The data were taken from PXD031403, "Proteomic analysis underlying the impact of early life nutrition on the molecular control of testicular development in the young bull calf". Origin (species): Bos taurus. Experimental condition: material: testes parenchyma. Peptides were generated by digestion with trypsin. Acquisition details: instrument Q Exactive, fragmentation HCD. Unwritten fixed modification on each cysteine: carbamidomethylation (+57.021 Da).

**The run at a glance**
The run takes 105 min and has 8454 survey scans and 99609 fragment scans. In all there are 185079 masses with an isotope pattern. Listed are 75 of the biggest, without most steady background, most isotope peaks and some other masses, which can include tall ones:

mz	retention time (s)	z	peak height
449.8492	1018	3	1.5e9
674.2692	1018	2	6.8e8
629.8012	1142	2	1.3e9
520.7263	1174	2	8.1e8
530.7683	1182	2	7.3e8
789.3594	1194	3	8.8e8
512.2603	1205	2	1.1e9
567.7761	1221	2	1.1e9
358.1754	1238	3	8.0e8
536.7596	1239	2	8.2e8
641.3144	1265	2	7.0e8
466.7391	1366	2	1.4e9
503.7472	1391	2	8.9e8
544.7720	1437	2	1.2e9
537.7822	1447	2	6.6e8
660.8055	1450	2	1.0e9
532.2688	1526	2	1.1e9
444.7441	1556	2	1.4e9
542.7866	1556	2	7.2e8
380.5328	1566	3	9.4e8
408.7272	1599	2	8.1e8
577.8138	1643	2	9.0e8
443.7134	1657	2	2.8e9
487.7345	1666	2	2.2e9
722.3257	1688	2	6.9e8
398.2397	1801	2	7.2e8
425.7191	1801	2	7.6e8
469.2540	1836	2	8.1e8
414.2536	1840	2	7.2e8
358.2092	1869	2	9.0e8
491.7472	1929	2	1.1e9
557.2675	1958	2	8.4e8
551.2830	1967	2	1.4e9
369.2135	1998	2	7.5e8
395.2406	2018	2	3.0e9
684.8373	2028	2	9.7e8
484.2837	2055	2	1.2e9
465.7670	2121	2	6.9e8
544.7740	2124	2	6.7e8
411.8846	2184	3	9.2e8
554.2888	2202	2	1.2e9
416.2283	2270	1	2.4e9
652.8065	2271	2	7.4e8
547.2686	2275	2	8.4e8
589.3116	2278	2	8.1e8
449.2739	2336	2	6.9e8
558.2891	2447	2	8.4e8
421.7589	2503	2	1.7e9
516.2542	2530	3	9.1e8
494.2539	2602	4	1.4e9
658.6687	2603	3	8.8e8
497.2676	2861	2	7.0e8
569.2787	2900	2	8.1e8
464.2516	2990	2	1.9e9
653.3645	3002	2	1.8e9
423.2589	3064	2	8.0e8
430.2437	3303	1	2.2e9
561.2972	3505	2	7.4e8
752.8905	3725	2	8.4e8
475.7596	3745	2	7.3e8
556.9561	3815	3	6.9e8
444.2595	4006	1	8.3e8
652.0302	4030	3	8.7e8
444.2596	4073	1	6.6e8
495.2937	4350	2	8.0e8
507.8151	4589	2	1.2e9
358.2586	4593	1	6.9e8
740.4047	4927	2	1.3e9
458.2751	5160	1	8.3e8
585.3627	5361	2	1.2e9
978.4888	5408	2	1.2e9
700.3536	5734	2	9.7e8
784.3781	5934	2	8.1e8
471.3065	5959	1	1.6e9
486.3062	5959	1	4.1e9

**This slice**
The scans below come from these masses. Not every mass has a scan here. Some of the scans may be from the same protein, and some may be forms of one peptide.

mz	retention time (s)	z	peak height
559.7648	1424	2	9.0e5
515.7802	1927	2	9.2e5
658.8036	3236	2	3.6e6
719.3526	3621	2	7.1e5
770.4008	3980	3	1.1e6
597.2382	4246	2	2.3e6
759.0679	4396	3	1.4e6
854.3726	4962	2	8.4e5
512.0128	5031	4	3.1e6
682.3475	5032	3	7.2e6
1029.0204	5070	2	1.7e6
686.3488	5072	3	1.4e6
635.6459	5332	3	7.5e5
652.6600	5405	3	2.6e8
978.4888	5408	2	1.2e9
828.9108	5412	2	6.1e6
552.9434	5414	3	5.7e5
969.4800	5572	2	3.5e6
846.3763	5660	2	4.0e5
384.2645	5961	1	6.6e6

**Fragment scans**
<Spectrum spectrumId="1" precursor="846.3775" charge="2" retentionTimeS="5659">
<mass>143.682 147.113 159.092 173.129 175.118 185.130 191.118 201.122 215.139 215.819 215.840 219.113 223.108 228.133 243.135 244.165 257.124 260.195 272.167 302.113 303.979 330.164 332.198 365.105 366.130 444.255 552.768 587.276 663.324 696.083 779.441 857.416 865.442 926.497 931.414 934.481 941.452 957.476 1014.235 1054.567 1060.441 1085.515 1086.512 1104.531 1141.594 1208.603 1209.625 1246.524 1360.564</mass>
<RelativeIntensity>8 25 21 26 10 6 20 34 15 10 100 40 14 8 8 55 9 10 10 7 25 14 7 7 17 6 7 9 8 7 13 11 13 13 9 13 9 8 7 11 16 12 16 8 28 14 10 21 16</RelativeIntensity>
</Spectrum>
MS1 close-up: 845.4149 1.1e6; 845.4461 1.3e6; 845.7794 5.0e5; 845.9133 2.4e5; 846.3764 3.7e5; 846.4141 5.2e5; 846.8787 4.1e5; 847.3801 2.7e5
Candidates, best first: {"FALNGEEFMM(ox)FDPK": "toss-up, 50%", "FALNGEEFM(ox)MFDPK": "toss-up, 50%"}
Protein: IgG receptor FcRn large subunit p51 (FCGRT, F6R592)
Explained peaks (first sequence): 147.113 [y_1], 191.118 [a_2], 219.113 [b_2], 244.165 [y_2], 332.198 [b_3], 931.414 [y_7], 1060.441 [y_8], 1246.524 [y_10], 1360.564 [y_11]

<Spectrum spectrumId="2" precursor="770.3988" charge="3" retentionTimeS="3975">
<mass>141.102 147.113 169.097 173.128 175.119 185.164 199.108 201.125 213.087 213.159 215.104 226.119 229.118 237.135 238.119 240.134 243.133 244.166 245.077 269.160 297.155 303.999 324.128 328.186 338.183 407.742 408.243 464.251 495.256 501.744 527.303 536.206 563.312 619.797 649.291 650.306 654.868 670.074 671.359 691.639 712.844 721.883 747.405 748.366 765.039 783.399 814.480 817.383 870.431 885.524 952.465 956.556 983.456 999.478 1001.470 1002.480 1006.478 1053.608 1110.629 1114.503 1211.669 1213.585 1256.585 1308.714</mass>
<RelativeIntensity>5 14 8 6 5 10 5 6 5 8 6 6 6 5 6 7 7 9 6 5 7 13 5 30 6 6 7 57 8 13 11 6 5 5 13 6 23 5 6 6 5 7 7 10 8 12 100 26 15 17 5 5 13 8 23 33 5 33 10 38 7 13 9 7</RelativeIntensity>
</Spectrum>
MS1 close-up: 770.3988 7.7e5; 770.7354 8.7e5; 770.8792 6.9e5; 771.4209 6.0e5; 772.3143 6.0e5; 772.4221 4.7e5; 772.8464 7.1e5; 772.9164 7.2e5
Candidates, best first: {"GEHPDLPAPSPTGPAAPSTLQLR": "near certain, 99%"}
Protein: Protein phosphatase 6 regulatory subunit 1 (PPP6R1, G3N214)
Explained peaks: 141.102 [int(PA-CO)], 169.097 [int(PA)], 175.119 [y_1], 199.108 [int(PT)], 201.125 [int(DL-CO)], 213.087 [int(PD)], 226.119 [int(GPA)], 229.118 [int(DL)], 240.134 [int(PAA)], 297.155 [int(GPAA)], 324.128 [b_3], 407.742 [y_7 2+], 495.256 [int(PTGPAA)], 527.303 [y_10 2+], 536.206 [b_5], 619.797 [b_13-H2O 2+], 649.291 [b_6], 654.868 [y_13 2+], 712.844 [b_15 2+], 748.366 [b_16 2+], 814.480 [y_7], 817.383 [b_8], 885.524 [y_8], 956.556 [y_9], 983.456 [b_10-H2O], 1001.470 [b_10], 1002.480 [b_21-H2O 2+], 1053.608 [y_10], 1110.629 [y_11], 1211.669 [y_12], 1256.585 [b_13], 1308.714 [y_13]
Likely interfering peptide: VDLVDESGYVPGYK [z=2] - 147.113 [y_1], 215.104 [b_2], 328.186 [b_3], 464.251 [y_4], 783.399 [y_7], 870.431 [y_8], 999.478 [y_9], 1114.503 [y_10]

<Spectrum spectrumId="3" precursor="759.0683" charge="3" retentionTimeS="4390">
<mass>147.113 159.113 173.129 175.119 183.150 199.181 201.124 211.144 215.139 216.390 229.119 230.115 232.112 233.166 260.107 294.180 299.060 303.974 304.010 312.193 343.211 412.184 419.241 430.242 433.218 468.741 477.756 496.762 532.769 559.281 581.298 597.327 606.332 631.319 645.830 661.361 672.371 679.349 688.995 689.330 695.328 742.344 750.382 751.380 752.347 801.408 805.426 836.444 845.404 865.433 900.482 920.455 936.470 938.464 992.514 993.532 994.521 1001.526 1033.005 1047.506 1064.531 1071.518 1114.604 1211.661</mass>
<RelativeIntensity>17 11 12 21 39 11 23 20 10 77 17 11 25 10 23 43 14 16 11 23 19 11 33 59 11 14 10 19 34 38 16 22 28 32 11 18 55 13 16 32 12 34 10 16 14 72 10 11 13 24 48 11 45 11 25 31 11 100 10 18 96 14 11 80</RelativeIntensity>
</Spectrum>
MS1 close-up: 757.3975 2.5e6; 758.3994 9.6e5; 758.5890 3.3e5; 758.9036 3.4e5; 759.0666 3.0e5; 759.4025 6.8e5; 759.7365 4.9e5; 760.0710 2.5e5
Candidates, best first: {"CVVQHAGLAQPLTVELESPAR": "near certain, 99%"}
Protein: IgG receptor FcRn large subunit p51 (FCGRT, F6R592)
Explained peaks: 173.129 [int(TV-CO)], 175.119 [y_1], 183.150 [int(PL-CO)], 201.124 [int(TV)], 211.144 [int(PL)], 215.139 [int(LT)], 229.119 [int(VE)], 232.112 [a_2], 260.107 [b_2], 294.180 [int(PLT-H2O)], 312.193 [int(PLT)], 343.211 [y_3], 430.242 [y_4], 433.218 [b_8 2+], 468.741 [b_9 2+], 532.769 [b_10 2+], 559.281 [y_5], 581.298 [b_11 2+], 597.327 [y_11-H2O 2+], 606.332 [y_11 2+], 661.361 [y_12-H2O 2+], 672.371 [y_6], 679.349 [b_13-H2O 2+], 695.328 [b_6], 752.347 [b_7], 801.408 [y_7], 865.433 [b_8], 900.482 [y_8], 936.470 [b_9], 1001.526 [y_9], 1047.506 [b_10-NH3], 1064.531 [b_10], 1114.604 [y_10], 1211.661 [y_11]

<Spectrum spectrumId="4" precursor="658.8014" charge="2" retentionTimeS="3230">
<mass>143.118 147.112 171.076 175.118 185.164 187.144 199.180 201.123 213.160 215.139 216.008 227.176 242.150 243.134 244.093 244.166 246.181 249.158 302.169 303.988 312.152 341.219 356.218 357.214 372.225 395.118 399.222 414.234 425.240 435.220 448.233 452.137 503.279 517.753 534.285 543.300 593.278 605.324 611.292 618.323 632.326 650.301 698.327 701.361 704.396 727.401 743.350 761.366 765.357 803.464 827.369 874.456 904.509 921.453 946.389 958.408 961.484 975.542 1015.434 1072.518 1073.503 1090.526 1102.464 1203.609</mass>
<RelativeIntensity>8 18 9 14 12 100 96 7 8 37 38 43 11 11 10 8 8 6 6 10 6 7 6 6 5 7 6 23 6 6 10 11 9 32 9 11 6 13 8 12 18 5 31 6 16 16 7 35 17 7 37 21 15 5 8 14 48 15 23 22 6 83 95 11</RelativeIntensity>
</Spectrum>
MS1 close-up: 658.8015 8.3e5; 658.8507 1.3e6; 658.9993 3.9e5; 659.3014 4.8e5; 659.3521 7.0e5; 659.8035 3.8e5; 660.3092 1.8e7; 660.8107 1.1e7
Candidates, best first: {"TLSGMESYCIR": "near certain, 99%"}
Protein: T-complex protein 1 subunit delta (CCT4, Q2T9X2)
Explained peaks: 175.118 [y_1], 187.144 [a_2], 215.139 [b_2], 302.169 [b_3], 448.233 [y_3], 611.292 [y_4], 698.327 [y_5], 827.369 [y_6], 958.408 [y_7], 1015.434 [y_8], 1102.464 [y_9]
Likely interfering peptide: VLQATVVAVGSGSK [z=2] - 147.112 [y_1], 213.160 [b_2], 341.219 [b_3], 435.220 [y_5], 534.285 [y_6], 605.324 [y_7], 704.396 [y_8], 803.464 [y_9], 904.509 [y_10], 975.542 [y_11]

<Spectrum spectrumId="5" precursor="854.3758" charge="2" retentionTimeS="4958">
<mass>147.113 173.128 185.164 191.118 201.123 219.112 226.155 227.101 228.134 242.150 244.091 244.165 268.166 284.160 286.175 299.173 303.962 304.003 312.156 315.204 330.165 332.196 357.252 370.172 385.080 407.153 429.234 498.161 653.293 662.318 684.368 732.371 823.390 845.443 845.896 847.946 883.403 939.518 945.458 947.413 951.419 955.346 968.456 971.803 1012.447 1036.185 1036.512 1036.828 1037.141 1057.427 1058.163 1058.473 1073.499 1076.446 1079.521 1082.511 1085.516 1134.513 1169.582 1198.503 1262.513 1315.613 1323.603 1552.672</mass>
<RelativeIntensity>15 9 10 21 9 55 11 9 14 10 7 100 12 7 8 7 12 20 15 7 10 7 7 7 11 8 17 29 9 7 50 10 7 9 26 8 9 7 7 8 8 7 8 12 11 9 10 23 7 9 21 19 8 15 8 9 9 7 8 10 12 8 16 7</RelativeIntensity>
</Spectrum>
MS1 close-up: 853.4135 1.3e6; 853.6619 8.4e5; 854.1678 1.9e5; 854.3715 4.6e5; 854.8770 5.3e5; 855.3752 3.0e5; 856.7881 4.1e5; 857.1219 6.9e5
Candidates, best first: {"FALNGEEFM(ox)M(ox)FDPK": "near certain, 99%"}
Protein: IgG receptor FcRn large subunit p51 (FCGRT, F6R592)
Explained peaks: 147.113 [y_1], 191.118 [a_2], 219.112 [b_2], 226.155 [y_2-H2O], 244.165 [y_2], 299.173 [int(ALN)], 332.196 [b_3], 653.293 [y_5], 883.403 [y_7-CH4SO], 947.413 [y_7], 1012.447 [y_8-CH4SO], 1076.446 [y_8], 1198.503 [y_10-CH4SO], 1262.513 [y_10]

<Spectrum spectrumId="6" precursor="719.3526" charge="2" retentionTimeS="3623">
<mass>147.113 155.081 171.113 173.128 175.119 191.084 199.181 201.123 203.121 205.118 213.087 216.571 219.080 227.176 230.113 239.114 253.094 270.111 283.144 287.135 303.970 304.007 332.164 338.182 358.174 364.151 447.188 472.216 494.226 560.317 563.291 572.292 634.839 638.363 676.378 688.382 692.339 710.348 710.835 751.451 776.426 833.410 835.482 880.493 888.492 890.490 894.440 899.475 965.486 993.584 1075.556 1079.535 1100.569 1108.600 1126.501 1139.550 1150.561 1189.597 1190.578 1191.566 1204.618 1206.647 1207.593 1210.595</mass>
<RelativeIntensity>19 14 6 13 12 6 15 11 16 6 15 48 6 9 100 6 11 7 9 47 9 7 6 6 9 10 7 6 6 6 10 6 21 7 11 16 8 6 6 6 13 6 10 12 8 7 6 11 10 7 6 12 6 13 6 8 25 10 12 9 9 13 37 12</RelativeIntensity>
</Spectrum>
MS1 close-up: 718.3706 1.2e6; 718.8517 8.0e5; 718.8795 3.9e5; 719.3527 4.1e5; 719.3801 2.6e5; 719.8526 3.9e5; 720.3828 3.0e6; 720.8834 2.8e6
Candidates, best first: unidentified

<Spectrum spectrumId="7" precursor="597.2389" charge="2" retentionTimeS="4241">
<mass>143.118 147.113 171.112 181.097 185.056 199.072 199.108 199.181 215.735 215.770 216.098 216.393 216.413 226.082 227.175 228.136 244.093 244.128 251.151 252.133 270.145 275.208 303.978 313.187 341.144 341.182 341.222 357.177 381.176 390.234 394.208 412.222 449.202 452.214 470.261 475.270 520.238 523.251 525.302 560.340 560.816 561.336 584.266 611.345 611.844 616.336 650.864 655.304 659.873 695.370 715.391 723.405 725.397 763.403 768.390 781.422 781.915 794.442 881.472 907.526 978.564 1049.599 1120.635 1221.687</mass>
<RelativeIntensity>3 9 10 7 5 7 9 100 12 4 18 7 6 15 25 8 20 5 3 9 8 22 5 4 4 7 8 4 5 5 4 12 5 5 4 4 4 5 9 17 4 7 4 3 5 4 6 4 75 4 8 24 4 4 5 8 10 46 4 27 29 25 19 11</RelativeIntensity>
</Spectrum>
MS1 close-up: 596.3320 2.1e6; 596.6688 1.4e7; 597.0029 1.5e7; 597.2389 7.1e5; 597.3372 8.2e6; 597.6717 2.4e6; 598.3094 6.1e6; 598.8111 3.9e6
Candidates, best first: no reliable match

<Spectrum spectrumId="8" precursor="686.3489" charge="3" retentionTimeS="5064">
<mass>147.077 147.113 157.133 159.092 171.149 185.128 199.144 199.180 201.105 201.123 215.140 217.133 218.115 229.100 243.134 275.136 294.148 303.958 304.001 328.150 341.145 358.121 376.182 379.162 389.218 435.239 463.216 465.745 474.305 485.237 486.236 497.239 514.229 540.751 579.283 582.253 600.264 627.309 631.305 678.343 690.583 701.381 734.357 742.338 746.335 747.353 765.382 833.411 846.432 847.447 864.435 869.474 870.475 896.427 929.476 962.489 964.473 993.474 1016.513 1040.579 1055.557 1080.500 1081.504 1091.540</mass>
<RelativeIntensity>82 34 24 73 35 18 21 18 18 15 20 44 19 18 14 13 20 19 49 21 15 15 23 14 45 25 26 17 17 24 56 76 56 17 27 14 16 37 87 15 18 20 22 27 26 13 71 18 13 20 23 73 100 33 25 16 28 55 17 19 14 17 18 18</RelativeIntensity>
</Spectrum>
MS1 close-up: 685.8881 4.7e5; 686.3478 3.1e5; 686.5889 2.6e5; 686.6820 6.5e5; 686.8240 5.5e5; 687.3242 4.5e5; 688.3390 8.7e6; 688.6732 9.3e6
Candidates, best first: {"VVSQYSSLLSPMSVDAVM(ox)K": "near certain, 99%"}
Protein: T-complex protein 1 subunit delta (CCT4, Q2T9X2)
Explained peaks: 147.113 [y_1], 171.149 [a_2], 199.144 [b_2], 294.148 [y_2], 379.162 [int(SQY)], 497.239 [y_9 2+], 540.751 [y_10 2+], 579.283 [y_5], 678.343 [y_6], 701.381 [y_7-CH4SO], 765.382 [y_7], 846.432 [b_8-H2O], 864.435 [b_8], 896.427 [y_8], 929.476 [y_9-CH4SO], 993.474 [y_9], 1080.500 [y_10], 1081.504 [y_10 iso1]

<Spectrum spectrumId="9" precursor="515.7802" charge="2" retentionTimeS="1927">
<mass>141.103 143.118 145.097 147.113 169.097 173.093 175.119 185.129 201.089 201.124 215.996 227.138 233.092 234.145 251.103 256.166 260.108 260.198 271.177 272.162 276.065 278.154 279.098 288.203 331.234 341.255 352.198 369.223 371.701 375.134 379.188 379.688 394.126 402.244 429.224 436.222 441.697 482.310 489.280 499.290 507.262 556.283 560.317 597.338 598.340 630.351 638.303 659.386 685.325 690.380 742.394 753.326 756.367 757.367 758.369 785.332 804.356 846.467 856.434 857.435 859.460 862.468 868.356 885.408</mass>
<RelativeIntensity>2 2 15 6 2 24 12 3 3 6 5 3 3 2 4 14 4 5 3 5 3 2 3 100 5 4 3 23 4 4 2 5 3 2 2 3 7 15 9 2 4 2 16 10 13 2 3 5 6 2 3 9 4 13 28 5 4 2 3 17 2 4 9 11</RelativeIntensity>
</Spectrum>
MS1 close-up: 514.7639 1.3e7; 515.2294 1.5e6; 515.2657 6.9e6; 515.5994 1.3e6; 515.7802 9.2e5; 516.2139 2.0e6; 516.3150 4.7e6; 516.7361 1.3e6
Candidates, best first: {"PATATSVDLR": "long shot, 25%", "anything else": "likely, 75%"}
Protein: T-complex protein 1 subunit delta (CCT4, Q2T9X2), if the peptide is right
Explained peaks: 141.103 [a_2], 169.097 [b_2], 175.119 [y_1], 271.177 [y_2-NH3], 288.203 [y_2], 690.380 [y_6], 856.434 [b_9], 862.468 [y_8]

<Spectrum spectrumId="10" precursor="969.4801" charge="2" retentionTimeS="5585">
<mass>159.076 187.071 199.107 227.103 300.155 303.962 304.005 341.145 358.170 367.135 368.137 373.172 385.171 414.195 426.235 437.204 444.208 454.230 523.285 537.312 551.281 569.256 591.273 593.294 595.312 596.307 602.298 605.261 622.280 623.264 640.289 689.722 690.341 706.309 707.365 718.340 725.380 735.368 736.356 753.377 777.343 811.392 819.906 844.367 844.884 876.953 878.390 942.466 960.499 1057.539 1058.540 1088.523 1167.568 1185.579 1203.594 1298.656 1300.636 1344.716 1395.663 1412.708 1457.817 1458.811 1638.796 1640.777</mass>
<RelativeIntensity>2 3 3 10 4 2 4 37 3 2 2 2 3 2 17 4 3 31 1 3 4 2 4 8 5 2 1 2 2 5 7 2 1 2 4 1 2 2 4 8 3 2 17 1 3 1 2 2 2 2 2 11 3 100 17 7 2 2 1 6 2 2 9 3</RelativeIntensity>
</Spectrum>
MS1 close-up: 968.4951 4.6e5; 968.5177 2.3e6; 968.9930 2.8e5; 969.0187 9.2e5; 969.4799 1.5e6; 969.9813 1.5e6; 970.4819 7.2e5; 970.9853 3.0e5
Candidates, best first: {"DAIPENLPPLTADFAED(-h2o)K": "likely, 70%", "DAIPENLPPLTADFAE(-h2o)DK": "long shot, 20%"}
Protein: Albumin (ALB, P02769)
Explained peaks (first sequence): 159.076 [a_2], 187.071 [b_2], 227.103 [y_2-NH3], 300.155 [b_3], 341.145 [int(PEN)], 373.172 [y_3], 444.208 [y_4], 454.230 [int(IPEN)], 551.281 [int(PENLP)], 591.273 [y_5], 593.294 [y_11 2+], 595.312 [int(PPLTAD)], 622.280 [b_6-H2O], 623.264 [b_6-NH3], 640.289 [b_6], 706.309 [y_6], 725.380 [a_7], 735.368 [b_7-H2O], 736.356 [b_7-NH3], 753.377 [b_7], 777.343 [y_7], 811.392 [y_15-NH3 2+], 819.906 [y_15 2+], 878.390 [y_8], 1088.523 [y_10], 1167.568 [y_11-H2O], 1185.579 [y_11], 1298.656 [y_12], 1395.663 [y_13-NH3], 1412.708 [y_13], 1638.796 [y_15]

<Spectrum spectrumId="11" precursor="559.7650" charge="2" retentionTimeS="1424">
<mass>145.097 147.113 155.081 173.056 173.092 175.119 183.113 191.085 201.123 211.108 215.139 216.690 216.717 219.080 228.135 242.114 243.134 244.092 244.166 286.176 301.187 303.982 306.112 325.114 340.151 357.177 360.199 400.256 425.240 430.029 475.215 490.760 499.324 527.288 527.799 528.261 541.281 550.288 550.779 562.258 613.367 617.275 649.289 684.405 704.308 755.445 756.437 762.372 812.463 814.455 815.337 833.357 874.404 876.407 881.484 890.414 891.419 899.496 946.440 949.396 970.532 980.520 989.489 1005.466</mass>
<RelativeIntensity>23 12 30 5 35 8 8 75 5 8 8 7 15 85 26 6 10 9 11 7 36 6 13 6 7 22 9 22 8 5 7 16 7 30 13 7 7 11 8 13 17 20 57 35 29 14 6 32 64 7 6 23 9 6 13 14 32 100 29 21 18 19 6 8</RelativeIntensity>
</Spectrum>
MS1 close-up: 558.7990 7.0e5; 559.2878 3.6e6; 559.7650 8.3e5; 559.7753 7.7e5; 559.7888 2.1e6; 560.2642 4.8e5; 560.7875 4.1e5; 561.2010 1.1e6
Candidates, best first: {"TALESPEEDK": "near certain, 99%"}
Protein: Sperm surface protein Sp17 (SPA17, A0AAA9T176)
Explained peaks: 145.097 [a_2], 147.113 [y_1], 155.081 [b_2-H2O], 173.092 [b_2], 286.176 [b_3], 617.275 [y_5], 704.308 [y_6], 815.337 [y_7-H2O], 833.357 [y_7], 946.440 [y_8]
Likely interfering peptide: LNELSSDANR [z=2] - 175.119 [y_1], 228.135 [b_2], 357.177 [b_3], 360.199 [y_3], 562.258 [y_5], 649.289 [y_6], 762.372 [y_7], 891.419 [y_8], 1005.466 [y_9]

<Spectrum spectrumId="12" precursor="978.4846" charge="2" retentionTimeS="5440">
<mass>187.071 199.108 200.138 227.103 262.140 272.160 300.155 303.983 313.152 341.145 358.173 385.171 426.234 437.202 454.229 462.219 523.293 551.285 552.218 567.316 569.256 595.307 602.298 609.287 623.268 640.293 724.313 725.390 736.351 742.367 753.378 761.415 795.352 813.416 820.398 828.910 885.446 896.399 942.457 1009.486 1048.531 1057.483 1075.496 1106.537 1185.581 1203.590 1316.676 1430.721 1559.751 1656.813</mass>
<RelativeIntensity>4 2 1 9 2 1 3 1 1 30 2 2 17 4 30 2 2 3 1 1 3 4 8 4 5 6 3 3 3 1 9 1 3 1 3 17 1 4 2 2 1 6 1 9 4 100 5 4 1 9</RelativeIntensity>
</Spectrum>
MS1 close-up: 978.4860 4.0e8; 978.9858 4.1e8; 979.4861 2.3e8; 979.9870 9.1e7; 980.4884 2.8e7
Candidates, best first: {"DAIPENLPPLTADFAEDK": "near certain, 99%"}
Protein: Albumin (ALB, P02769)
Explained peaks: 187.071 [b_2], 199.108 [int(PE-CO)], 227.103 [int(PE)], 262.140 [y_2], 272.160 [a_3], 300.155 [b_3], 341.145 [int(PEN)], 454.229 [int(IPEN)], 462.219 [y_4], 551.285 [int(PENLP)], 595.307 [int(PPLTAD)], 602.298 [y_11 2+], 609.287 [y_5], 623.268 [b_6-NH3], 640.293 [b_6], 724.313 [y_6], 736.351 [b_7-NH3], 753.378 [b_7], 795.352 [y_7], 820.398 [y_15-NH3 2+], 828.910 [y_15 2+], 885.446 [y_16 2+], 896.399 [y_8], 1009.486 [y_9], 1106.537 [y_10], 1185.581 [y_11-H2O], 1203.590 [y_11], 1316.676 [y_12], 1430.721 [y_13], 1559.751 [y_14], 1656.813 [y_15]

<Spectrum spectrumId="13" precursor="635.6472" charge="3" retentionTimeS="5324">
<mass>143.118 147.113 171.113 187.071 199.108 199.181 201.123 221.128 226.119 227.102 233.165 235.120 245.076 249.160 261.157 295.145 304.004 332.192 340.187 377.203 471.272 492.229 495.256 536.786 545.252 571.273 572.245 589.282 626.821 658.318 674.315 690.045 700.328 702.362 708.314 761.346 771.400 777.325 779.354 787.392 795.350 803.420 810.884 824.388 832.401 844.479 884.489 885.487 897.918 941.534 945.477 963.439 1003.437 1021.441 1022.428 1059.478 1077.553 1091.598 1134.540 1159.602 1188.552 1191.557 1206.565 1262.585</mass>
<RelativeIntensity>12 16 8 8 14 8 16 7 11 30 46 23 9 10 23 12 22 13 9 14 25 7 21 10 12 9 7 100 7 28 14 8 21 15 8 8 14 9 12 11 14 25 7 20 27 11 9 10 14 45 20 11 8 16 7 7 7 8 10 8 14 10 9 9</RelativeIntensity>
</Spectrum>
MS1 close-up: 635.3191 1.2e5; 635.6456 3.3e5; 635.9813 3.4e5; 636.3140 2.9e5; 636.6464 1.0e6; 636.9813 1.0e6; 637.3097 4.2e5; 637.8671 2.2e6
Candidates, best first: {"HPYFYAP(ox)ELLYYANK": "likely, 70%", "anything else": "long shot, 30%"}
Protein: Albumin (ALB, P02769), if the peptide is right
Explained peaks: 147.113 [y_1], 235.120 [b_2], 261.157 [y_2], 332.192 [y_3], 495.256 [y_4], 545.252 [b_4], 658.318 [y_5], 708.314 [b_5], 761.346 [b_6-H2O], 771.400 [y_6], 779.354 [b_6], 884.489 [y_7], 885.487 [y_7 iso1], 1003.437 [b_8-H2O], 1021.441 [b_8], 1134.540 [b_9]

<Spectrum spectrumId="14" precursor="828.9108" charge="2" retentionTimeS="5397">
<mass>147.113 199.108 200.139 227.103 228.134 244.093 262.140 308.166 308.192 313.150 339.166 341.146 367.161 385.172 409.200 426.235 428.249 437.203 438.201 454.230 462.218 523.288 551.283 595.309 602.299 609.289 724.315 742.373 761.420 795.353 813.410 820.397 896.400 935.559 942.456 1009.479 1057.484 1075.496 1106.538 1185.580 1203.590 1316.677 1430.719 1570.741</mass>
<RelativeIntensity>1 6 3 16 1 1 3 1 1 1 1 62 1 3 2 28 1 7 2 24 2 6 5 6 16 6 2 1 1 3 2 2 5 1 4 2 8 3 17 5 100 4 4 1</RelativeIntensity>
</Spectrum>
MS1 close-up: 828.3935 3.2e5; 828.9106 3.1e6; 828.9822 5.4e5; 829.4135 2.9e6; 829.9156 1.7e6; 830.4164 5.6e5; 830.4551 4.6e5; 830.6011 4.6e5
Against scan 12, the neutral mass is about 299.15 Da lighter. Shared peaks include that scan's y_7, y_8, y_9, y_10, y_11, y_11 2+, y_12 and y_13. Shifted by that mass: that scan's b_6 to 341.146 (b_3 here), b_7 to 454.230 (b_4 here).
Candidates, best first: {"PENLPPLTADFAEDK": "near certain, 99%"}
Protein: Albumin (ALB, P02769)
Explained peaks: 147.113 [y_1], 199.108 [a_2], 200.139 [int(NL-CO)], 227.103 [b_2], 228.134 [int(NL)], 244.093 [int(EN)], 262.140 [y_2], 313.150 [a_3], 341.146 [b_3], 426.235 [a_4], 437.203 [b_4-NH3], 454.230 [b_4], 462.218 [y_4], 523.288 [a_5], 551.283 [b_5], 595.309 [int(PPLTAD)], 602.299 [y_11 2+], 609.289 [y_5], 724.315 [y_6], 761.420 [b_7], 795.353 [y_7], 820.397 [precursor-NH3 2+], 896.400 [y_8], 1009.479 [y_9], 1106.538 [y_10], 1185.580 [y_11-H2O], 1203.590 [y_11], 1316.677 [y_12], 1430.719 [y_13]

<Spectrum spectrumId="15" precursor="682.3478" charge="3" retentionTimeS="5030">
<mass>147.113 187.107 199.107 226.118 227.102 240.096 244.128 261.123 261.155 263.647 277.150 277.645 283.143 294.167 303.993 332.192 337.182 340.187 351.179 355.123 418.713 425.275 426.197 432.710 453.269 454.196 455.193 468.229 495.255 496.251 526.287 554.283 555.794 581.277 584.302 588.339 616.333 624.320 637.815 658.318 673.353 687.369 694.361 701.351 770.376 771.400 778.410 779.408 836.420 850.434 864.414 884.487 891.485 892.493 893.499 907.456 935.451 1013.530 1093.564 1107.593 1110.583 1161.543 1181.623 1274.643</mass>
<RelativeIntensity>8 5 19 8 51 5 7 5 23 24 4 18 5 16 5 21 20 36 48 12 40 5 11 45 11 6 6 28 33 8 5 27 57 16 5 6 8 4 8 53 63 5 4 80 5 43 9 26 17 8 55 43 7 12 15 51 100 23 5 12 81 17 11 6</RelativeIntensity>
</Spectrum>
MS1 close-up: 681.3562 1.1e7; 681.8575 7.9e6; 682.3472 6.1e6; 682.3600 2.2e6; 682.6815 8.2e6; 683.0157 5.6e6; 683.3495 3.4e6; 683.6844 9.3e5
Candidates, best first: {"RHPYFYAPELLYYANK": "near certain, 99%"}
Protein: Albumin (ALB, P02769)
Explained peaks: 147.113 [y_1], 187.107 [b_3-H2O 2+], 199.107 [int(PE-CO)], 227.102 [int(PE)], 244.128 [y_2-NH3], 261.123 [int(PY)], 261.155 [y_2], 277.645 [b_4 2+], 294.167 [b_2], 332.192 [y_3], 340.187 [int(PEL)], 351.179 [b_5 2+], 432.710 [b_6 2+], 453.269 [int(PELL)], 468.229 [b_7 2+], 495.255 [y_4], 526.287 [a_4], 554.283 [b_4], 555.794 [y_9 2+], 581.277 [b_9 2+], 616.333 [int(PELLY)], 637.815 [b_10 2+], 658.318 [y_5], 673.353 [a_5], 694.361 [b_11 2+], 701.351 [b_5], 771.400 [y_6], 836.420 [a_6], 864.414 [b_6], 884.487 [y_7], 907.456 [a_7], 935.451 [b_7], 1013.530 [y_8], 1093.564 [y_9-NH3], 1110.583 [y_9], 1161.543 [b_9], 1181.623 [y_10]

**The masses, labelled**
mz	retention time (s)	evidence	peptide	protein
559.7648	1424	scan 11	TALESPEEDK	SPA17
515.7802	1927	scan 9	PATATSVDLR (only a guess)	CCT4, if the peptide is right
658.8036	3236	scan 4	TLSGMESYCIR	CCT4
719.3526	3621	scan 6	unknown	-
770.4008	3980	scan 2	GEHPDLPAPSPTGPAAPSTLQLR	PPP6R1
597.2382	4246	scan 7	unknown	-
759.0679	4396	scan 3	CVVQHAGLAQPLTVELESPAR	FCGRT
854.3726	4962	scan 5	FALNGEEFM(ox)M(ox)FDPK	FCGRT
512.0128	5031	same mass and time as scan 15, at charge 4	RHPYFYAPELLYYANK	ALB
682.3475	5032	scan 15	RHPYFYAPELLYYANK	ALB
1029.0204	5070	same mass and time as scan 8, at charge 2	VVSQYSSLLSPMSVDAVM(ox)K	CCT4
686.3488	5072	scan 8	VVSQYSSLLSPMSVDAVM(ox)K	CCT4
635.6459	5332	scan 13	HPYFYAP(ox)ELLYYANK (uncertain)	ALB, if the peptide is right
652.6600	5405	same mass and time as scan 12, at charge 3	DAIPENLPPLTADFAEDK	ALB
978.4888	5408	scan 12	DAIPENLPPLTADFAEDK	ALB
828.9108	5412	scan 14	PENLPPLTADFAEDK	ALB
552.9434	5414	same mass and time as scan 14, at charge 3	PENLPPLTADFAEDK	ALB
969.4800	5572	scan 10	DAIPENLPPLTADFAED(-h2o)K (site uncertain)	ALB
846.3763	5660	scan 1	FALNGEEFMM(ox)FDPK (site uncertain)	FCGRT
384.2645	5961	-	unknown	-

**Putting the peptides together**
- Scans 1, 3 and 5: 2 peptides of IgG receptor FcRn large subunit p51 (FCGRT, F6R592). These scans cover residues 143-156 and 285-305 of its 365 residues.
- Scans 4 and 8: 2 peptides of T-complex protein 1 subunit delta (CCT4, Q2T9X2). These scans cover residues 178-196 and 445-455 of its 542 residues. Scan 9 may belong here too.
- Scans 10, 12, 14 and 15: 3 peptides of Albumin (ALB, P02769). These scans cover residues 168-183 and 319-336 of its 607 residues. Scan 13 may belong here too.